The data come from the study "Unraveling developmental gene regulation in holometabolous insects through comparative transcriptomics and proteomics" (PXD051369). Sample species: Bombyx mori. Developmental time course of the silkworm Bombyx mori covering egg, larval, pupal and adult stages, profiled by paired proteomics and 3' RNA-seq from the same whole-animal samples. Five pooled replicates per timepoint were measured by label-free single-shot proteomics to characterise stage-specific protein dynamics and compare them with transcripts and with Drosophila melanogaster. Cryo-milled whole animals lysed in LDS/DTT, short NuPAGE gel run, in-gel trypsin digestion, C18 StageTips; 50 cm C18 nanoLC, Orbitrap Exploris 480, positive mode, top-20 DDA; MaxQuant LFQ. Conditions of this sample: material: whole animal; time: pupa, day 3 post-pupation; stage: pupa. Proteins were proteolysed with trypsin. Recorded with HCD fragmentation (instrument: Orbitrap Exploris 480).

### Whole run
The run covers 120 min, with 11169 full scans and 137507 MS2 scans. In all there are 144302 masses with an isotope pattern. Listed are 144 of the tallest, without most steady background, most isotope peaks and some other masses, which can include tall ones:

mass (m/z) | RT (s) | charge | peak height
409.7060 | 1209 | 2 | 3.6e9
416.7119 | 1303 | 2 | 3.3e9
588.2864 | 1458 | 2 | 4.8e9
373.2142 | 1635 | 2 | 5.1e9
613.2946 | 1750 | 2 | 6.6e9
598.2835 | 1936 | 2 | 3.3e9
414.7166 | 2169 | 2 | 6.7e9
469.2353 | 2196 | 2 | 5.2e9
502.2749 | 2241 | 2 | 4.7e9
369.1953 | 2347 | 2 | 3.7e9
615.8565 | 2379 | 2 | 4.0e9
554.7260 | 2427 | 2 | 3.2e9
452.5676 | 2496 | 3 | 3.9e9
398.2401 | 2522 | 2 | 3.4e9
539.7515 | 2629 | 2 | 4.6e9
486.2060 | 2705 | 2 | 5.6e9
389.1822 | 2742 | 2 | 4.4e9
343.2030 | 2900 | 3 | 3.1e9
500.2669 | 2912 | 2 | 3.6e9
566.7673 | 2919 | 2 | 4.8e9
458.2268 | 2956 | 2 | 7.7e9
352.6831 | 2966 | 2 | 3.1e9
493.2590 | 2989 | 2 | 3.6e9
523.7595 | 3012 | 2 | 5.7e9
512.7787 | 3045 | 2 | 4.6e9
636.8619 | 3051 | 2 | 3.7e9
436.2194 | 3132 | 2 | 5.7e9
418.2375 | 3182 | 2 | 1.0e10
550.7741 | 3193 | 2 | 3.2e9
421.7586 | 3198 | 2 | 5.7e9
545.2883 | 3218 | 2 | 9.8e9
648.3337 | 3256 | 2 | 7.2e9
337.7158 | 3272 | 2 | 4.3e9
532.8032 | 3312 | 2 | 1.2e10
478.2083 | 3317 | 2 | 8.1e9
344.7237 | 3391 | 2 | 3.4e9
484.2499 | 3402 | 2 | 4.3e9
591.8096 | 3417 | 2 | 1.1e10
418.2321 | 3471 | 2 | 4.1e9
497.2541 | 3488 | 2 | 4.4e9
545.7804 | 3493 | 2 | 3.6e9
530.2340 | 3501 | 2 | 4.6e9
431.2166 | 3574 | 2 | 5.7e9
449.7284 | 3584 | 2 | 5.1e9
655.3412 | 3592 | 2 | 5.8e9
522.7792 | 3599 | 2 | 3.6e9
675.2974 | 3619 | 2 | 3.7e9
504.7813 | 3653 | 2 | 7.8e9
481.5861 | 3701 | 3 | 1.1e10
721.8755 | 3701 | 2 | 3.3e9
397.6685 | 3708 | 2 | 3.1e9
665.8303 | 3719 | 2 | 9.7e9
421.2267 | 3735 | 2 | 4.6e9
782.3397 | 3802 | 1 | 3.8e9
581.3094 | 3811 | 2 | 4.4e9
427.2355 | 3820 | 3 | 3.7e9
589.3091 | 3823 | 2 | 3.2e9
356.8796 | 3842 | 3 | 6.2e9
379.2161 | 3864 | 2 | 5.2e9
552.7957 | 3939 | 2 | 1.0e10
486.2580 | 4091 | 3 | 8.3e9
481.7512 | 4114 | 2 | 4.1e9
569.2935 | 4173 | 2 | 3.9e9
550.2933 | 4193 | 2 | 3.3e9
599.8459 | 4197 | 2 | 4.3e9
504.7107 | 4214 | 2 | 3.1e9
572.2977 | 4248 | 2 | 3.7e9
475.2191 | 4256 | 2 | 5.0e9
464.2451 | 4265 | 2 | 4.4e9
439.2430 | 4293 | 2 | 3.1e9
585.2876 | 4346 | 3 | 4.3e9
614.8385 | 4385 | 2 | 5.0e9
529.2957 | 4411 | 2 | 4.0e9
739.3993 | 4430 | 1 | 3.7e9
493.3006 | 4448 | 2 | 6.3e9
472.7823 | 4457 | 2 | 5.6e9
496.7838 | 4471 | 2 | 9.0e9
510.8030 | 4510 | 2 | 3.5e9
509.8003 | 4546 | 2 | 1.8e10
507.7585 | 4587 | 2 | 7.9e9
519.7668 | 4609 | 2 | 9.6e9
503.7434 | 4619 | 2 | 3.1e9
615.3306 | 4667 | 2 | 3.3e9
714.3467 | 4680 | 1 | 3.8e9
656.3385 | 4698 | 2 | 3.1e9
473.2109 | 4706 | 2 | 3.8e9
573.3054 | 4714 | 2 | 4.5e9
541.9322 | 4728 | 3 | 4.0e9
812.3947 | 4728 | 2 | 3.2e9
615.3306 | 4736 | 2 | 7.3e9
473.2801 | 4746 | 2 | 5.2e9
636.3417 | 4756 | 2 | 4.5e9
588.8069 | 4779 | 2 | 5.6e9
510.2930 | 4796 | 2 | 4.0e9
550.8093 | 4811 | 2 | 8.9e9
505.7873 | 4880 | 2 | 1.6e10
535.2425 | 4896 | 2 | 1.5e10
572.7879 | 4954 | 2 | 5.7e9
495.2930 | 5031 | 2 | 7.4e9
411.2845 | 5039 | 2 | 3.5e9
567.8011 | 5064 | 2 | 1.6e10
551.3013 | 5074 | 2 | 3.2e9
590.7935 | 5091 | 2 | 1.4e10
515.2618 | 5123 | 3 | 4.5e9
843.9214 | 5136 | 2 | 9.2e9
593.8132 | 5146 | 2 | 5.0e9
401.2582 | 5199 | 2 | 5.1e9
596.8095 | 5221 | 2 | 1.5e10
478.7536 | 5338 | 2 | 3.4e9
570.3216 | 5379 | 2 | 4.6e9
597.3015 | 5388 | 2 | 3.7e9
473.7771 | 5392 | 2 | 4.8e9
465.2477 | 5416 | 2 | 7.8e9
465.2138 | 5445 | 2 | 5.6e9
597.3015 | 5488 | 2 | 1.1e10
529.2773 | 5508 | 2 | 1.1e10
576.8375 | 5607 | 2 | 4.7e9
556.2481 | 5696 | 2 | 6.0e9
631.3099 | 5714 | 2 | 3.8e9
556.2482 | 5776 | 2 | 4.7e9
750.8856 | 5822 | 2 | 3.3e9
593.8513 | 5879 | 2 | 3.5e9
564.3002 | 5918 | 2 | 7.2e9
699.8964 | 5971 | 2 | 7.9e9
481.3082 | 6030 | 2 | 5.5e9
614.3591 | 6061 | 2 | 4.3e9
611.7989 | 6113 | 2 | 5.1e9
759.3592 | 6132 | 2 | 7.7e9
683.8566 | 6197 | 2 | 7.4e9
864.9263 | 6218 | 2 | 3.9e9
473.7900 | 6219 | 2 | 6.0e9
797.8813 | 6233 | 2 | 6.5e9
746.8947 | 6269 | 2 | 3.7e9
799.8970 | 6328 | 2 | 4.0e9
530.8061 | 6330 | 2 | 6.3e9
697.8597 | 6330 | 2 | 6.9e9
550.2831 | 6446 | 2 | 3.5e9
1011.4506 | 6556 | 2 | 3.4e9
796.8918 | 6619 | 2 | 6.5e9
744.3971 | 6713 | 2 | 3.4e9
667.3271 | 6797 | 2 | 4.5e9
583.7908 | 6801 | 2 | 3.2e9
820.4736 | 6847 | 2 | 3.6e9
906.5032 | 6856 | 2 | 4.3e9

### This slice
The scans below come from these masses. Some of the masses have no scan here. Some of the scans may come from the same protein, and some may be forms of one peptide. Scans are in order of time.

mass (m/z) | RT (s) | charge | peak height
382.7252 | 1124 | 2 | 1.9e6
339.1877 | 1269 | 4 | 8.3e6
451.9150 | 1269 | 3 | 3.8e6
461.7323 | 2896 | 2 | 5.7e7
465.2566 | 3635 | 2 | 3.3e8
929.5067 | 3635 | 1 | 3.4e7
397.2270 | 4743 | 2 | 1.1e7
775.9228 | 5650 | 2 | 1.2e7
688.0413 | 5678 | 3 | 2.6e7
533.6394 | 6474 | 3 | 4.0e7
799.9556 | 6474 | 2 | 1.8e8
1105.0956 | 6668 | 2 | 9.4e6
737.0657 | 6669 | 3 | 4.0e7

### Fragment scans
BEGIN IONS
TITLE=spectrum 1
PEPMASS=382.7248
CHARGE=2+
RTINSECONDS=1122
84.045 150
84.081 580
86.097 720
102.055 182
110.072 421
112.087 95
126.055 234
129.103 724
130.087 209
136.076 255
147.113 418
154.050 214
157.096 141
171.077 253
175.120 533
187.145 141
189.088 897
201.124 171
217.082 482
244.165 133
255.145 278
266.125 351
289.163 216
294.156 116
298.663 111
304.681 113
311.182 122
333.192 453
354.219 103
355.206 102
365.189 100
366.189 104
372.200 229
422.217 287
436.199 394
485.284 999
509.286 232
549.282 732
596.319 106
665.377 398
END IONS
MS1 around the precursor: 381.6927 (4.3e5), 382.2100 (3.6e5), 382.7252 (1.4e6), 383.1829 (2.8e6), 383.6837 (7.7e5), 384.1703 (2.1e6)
What it could be:
1. VGVHQPK, 0.99
Fragment annotation: immonium Q-NH3 at 84.045, immonium K-NH3 at 84.081, immonium H at 110.072, a2+ at 129.103, y1-NH3+ at 130.087, y1+ at 147.113, b2+ at 157.096, y2+ at 244.165, y4++ at 255.145, int(GVH) at 294.156, y5++ at 304.681, y6++ at 333.192, int(GVHQ) at 422.217, y4+ at 509.286, y6+ at 665.377

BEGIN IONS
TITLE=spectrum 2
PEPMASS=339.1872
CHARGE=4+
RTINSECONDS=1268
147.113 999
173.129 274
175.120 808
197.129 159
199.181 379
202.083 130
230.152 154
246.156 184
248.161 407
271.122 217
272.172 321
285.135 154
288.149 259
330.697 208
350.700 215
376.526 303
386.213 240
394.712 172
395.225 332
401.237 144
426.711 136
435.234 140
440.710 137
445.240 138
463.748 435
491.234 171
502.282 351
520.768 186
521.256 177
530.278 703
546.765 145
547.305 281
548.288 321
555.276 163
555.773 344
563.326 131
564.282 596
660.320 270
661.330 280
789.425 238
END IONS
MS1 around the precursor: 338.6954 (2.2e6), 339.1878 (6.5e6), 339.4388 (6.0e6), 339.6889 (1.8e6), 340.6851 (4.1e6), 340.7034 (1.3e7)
What it could be:
1. ILSNHKEHFTK, 0.99
Fragment annotation: y1+ at 147.113, a2+ at 199.181, int(SN) at 202.083, y2-H2O+ at 230.152, y2+ at 248.161, int(HF) at 285.135, y9+++ at 376.526, y6-H2O++ at 386.213, y3+ at 395.225, y7++ at 463.748, y8++ at 520.768, b5-H2O+ at 547.305, b5-NH3+ at 548.288, y9-H2O++ at 555.276, y9-NH3++ at 555.773, y9++ at 564.282, y5+ at 661.330, y6+ at 789.425

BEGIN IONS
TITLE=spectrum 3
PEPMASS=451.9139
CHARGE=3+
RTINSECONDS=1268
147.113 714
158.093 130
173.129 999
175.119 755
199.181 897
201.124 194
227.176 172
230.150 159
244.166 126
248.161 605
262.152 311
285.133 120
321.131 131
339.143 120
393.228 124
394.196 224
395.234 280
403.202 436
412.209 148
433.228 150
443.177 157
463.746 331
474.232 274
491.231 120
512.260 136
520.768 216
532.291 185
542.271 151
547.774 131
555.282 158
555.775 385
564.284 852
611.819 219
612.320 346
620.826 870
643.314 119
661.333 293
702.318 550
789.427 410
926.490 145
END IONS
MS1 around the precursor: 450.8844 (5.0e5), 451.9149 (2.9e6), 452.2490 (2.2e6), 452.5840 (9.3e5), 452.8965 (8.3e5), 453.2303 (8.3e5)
The same neutral mass as scan 2, at another charge and at about the same time. The peaks in common include that scan's y1+, y2+, y3+, y5+, y6+, y7++, y8++ and y9++.
What it could be:
1. ILSNHKEHFTK, 0.99
Fragment annotation: y1+ at 147.113, int(LS-CO) at 173.129, a2+ at 199.181, int(LS) at 201.124, b2+ at 227.176, y2-H2O+ at 230.150, y2+ at 248.161, int(HF) at 285.133, int(SNH-H2O) at 321.131, int(SNH) at 339.143, y3+ at 395.234, y7++ at 463.746, y8-NH3++ at 512.260, y8++ at 520.768, y4+ at 532.291, int(KEHF) at 542.271, y9-H2O++ at 555.282, y9-NH3++ at 555.775, y9++ at 564.284, y10-H2O++ at 611.819, y10++ at 620.826, y5+ at 661.333, y6+ at 789.427, y7+ at 926.490

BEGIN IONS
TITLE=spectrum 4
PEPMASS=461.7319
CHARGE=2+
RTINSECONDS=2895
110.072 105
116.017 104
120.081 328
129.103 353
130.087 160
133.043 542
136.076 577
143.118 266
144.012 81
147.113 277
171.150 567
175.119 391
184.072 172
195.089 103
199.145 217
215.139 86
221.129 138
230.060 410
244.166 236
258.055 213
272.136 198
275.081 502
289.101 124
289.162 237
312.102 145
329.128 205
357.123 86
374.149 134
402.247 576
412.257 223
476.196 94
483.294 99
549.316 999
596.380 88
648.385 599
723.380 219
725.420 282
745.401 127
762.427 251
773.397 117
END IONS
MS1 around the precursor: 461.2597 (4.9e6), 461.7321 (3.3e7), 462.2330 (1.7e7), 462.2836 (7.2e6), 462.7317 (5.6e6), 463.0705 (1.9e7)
What it could be:
1. C[Carbamidomethyl]NVFINR, 0.99
Fragment annotation: immonium F at 120.081, a1+ at 133.043, y1+ at 175.119, b2-NH3+ at 258.055, y2-NH3+ at 272.136, b2+ at 275.081, y2+ at 289.162, b3-NH3+ at 357.123, b3+ at 374.149, y3+ at 402.247, y4+ at 549.316, y5+ at 648.385, y6-NH3+ at 745.401, y6+ at 762.427

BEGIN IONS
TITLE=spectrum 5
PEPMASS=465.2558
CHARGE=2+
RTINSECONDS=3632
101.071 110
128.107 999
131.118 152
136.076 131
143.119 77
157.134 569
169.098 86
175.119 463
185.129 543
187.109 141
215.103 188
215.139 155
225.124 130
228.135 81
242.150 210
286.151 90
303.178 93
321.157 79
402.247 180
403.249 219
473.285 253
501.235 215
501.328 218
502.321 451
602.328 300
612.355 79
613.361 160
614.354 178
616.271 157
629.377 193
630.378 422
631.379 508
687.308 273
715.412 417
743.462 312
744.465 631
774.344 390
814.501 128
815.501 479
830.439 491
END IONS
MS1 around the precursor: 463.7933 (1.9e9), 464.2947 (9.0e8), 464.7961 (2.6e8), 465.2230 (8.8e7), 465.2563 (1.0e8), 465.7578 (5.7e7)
What it could be:
1. VDLENIAR, 0.95
Fragment annotation: y1+ at 175.119, a2+ at 187.109, b2+ at 215.103, y4+ at 473.285, y5+ at 602.328, y6+ at 715.412, y7+ at 830.439

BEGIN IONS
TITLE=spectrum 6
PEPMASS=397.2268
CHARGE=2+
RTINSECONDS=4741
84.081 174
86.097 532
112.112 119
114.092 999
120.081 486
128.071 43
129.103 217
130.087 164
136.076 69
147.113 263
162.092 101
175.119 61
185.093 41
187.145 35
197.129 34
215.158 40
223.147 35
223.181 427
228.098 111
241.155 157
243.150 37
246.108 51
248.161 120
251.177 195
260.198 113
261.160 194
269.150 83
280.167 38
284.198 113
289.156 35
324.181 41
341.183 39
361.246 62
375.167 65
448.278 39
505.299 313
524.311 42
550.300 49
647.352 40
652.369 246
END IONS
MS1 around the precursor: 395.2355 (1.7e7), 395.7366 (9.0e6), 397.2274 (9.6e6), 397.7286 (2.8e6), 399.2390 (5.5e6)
What it could be:
1. [Acetyl]-VFGSTIK, 0.90
Fragment annotation: immonium K-NH3 at 84.081, immonium L/I at 86.097, a1+ at 114.092, immonium F at 120.081, y1-H2O+ at 129.103, y1-NH3+ at 130.087, y1+ at 147.113, int(GST-H2O) at 228.098, int(GST) at 246.108, y2+ at 260.198, a2+ at 261.160, b2+ at 289.156, y3+ at 361.246, y4+ at 448.278, y5+ at 505.299, y6+ at 652.369

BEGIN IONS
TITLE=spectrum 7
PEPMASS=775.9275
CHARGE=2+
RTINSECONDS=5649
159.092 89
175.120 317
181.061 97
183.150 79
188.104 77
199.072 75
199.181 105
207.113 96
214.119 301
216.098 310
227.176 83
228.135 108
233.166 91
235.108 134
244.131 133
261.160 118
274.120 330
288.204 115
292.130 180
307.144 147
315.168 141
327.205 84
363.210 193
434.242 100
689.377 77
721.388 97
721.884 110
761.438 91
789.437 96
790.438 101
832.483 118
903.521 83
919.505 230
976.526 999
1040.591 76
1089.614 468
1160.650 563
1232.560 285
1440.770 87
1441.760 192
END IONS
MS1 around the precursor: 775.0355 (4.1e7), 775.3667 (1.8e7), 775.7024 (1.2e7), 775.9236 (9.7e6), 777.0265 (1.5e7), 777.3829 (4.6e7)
What it could be:
1. FSGVALGSAC[Carbamidomethyl]TIVIR, 0.90
Fragment annotation: y1+ at 175.120, a2+ at 207.113, int(GSA) at 216.098, int(GVA) at 228.135, b2+ at 235.108, int(SGV) at 244.131, b3-H2O+ at 274.120, y2+ at 288.204, b3+ at 292.130, int(SGVA) at 315.168, y6+ at 761.438, y7+ at 832.483, y8+ at 919.505, y9+ at 976.526, y10+ at 1089.614, y11+ at 1160.650

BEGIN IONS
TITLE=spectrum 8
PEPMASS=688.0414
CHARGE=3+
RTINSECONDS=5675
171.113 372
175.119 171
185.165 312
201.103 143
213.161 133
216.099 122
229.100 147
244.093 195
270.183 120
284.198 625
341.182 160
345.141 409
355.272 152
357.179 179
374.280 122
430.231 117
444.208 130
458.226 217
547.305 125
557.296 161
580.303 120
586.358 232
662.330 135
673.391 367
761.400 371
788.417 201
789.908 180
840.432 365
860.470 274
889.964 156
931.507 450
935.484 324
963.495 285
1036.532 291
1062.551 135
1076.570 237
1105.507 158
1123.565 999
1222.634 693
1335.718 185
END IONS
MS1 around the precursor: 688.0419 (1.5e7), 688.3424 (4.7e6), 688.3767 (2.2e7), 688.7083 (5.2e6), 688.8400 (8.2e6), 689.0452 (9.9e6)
What it could be:
1. LGLVTGGEIVSTFDSPDKVK, 0.99
Fragment annotation: b2+ at 171.113, int(LV-CO) at 185.165, int(LV) at 213.161, int(TGG) at 216.099, int(GGE) at 244.093, int(GLV) at 270.183, b3+ at 284.198, int(PDK) at 341.182, int(TGGE) at 345.141, int(GGEI) at 357.179, y3+ at 374.280, y5+ at 586.358, y6+ at 673.391, y14++ at 761.400, y7+ at 788.417, y15++ at 789.908, y16++ at 840.432, y17++ at 889.964, y8+ at 935.484, y9+ at 1036.532, y10+ at 1123.565, y11+ at 1222.634, y12+ at 1335.718
Probable second peptide in the scan: TDPMAVVDMQLR (2+), giving y1+ at 175.119, y4+ at 547.305, y5+ at 662.330, y7+ at 860.470, y8+ at 931.507, y9+ at 1062.551

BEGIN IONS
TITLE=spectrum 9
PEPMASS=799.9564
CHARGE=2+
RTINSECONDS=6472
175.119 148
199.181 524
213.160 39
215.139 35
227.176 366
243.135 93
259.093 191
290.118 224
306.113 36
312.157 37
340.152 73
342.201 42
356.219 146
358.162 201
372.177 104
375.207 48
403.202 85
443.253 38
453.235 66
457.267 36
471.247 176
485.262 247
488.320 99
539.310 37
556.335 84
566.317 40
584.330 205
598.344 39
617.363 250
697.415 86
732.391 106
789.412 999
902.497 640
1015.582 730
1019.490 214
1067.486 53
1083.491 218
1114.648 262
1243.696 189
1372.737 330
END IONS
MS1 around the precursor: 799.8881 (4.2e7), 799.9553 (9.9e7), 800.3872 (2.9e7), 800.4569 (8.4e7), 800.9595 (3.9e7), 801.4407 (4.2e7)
What it could be:
1. LIEEVLIGDESLIR, 0.99
Fragment annotation: y1+ at 175.119, a2+ at 199.181, int(VL) at 213.160, int(IE-CO) at 215.139, b2+ at 227.176, int(IE) at 243.135, int(EE) at 259.093, int(EEV-H2O) at 340.152, int(EVL) at 342.201, b3+ at 356.219, int(EEV) at 358.162, int(IEE) at 372.177, int(ESLI) at 443.253, a4+ at 457.267, int(IEEV) at 471.247, b4+ at 485.262, y4+ at 488.320, a5+ at 556.335, b5-H2O+ at 566.317, b5+ at 584.330, y5+ at 617.363, b6+ at 697.415, y6+ at 732.391, y7+ at 789.412, y8+ at 902.497, y9+ at 1015.582, y10+ at 1114.648, y11+ at 1243.696, y12+ at 1372.737

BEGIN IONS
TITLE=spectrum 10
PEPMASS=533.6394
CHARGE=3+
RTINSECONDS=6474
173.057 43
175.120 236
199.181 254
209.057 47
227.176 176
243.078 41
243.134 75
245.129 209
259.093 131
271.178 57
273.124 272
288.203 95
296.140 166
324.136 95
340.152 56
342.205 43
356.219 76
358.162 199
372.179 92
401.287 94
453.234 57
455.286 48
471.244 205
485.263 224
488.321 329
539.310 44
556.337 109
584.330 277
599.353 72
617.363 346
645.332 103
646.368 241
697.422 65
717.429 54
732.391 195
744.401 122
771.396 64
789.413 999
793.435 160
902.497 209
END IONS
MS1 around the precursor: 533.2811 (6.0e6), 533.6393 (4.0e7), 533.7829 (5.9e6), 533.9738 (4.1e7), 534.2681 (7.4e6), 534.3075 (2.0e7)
The same neutral mass as scan 9, at another charge and at about the same time. Shared peaks include scan 9's b5+, b6+, y1+, y4+, y5+, y6+, y7+ and y8+.
What it could be:
1. LIEEVLIGDESLIR, 0.99
Fragment annotation: int(GD) at 173.057, y1+ at 175.120, a2+ at 199.181, b2+ at 227.176, int(IE) at 243.134, int(EE) at 259.093, y2-NH3+ at 271.178, y2+ at 288.203, int(EEV-H2O) at 340.152, int(EVL) at 342.205, b3+ at 356.219, int(EEV) at 358.162, int(IEE) at 372.179, y3+ at 401.287, int(EVLI) at 455.286, int(IEEV) at 471.244, b4+ at 485.263, y4+ at 488.321, a5+ at 556.337, b5+ at 584.330, y5-H2O+ at 599.353, y5+ at 617.363, b6+ at 697.422, y6+ at 732.391, y7-H2O+ at 771.396, y7+ at 789.413, y8+ at 902.497

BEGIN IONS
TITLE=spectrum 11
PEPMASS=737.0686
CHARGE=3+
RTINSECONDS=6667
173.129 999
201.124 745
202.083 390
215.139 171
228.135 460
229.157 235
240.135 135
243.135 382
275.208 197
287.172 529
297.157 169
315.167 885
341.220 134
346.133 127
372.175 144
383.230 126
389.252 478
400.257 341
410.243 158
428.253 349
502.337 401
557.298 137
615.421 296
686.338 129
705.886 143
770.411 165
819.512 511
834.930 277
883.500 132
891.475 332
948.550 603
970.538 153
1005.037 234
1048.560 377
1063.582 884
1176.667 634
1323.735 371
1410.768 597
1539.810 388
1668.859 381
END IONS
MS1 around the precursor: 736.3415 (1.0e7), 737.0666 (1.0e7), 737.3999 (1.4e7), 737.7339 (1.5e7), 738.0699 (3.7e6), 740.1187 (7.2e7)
What it could be:
1. ISGGLLEESFLDEGFLLNKK, 0.90
Fragment annotation: a2+ at 173.129, b2+ at 201.124, int(SGG) at 202.083, int(LE-CO) at 215.139, int(LN) at 228.135, b3-H2O+ at 240.135, int(LE) at 243.135, y2+ at 275.208, a4+ at 287.172, b4-H2O+ at 297.157, b4+ at 315.167, int(LLN) at 341.220, int(LEE) at 372.175, y3+ at 389.252, a5+ at 400.257, b5-H2O+ at 410.243, b5+ at 428.253, y4+ at 502.337, y5+ at 615.421, y12++ at 705.886, y13++ at 770.411, y7+ at 819.512, y14++ at 834.930, y15++ at 891.475, y8+ at 948.550, y18++ at 1005.037, y19++ at 1048.560, y9+ at 1063.582, y10+ at 1176.667, y11+ at 1323.735, y12+ at 1410.768, y13+ at 1539.810, y14+ at 1668.859

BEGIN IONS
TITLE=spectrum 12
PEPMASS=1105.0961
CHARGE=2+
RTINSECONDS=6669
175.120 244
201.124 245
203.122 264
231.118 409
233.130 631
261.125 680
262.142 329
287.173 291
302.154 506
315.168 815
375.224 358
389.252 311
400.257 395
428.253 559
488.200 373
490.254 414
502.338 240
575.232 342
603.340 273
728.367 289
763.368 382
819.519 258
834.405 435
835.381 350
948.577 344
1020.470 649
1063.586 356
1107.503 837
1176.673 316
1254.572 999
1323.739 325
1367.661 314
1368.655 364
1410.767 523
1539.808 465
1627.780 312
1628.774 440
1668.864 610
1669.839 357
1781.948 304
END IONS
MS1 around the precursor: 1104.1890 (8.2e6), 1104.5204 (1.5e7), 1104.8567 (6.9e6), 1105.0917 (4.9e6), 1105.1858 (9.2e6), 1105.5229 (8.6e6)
Same neutral mass as scan 11, in a different charge state and at about the same time. Recurring here: that scan's y4+, y7+, y9+, y10+, y11+, y12+, y13+ and y14+.
What it could be:
1. ISGGLLEESFLDEGFLLNKK, 0.99
Fragment annotation: b2+ at 201.124, a4+ at 287.173, b4+ at 315.168, y3+ at 389.252, a5+ at 400.257, b5+ at 428.253, y4+ at 502.338, y7+ at 819.519, y9+ at 1063.586, y10+ at 1176.673, y11+ at 1323.739, y12+ at 1410.767, y13+ at 1539.808, y14+ at 1668.864, y15+ at 1781.948

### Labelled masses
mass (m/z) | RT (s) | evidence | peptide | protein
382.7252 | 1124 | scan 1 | VGVHQPK | T-complex protein 1 subunit beta (Q2F6C2)
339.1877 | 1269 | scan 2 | ILSNHKEHFTK | T-complex protein 1 subunit beta (Q2F6C2)
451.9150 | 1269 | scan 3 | ILSNHKEHFTK | T-complex protein 1 subunit beta (Q2F6C2)
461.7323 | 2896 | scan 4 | C[Carbamidomethyl]NVFINR | T-complex protein 1 subunit beta (Q2F6C2)
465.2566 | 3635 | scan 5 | VDLENIAR | T-complex protein 1 subunit beta (Q2F6C2)
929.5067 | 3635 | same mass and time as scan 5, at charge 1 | VDLENIAR | T-complex protein 1 subunit beta (Q2F6C2)
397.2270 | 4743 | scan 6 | [Acetyl]-VFGSTIK | T-complex protein 1 subunit beta (Q2F6C2)
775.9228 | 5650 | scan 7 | FSGVALGSAC[Carbamidomethyl]TIVIR | T-complex protein 1 subunit beta (Q2F6C2)
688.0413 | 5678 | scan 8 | LGLVTGGEIVSTFDSPDKVK | T-complex protein 1 subunit beta (Q2F6C2)
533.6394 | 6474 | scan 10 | LIEEVLIGDESLIR | T-complex protein 1 subunit beta (Q2F6C2)
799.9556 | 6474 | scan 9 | LIEEVLIGDESLIR | T-complex protein 1 subunit beta (Q2F6C2)
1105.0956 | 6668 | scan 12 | ISGGLLEESFLDEGFLLNKK | T-complex protein 1 subunit beta (Q2F6C2)
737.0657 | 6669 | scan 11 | ISGGLLEESFLDEGFLLNKK | T-complex protein 1 subunit beta (Q2F6C2)

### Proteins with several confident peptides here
- Scans 1, 2, 3, 4, 5, 6, 7, 8, 9, 10, 11 and 12: 9 peptides of T-complex protein 1 subunit beta (Q2F6C2). These scans cover residues 158-165, 172-182, 205-231, 252-258, 288-294, 324-343 and 349-377 of its 536 residues.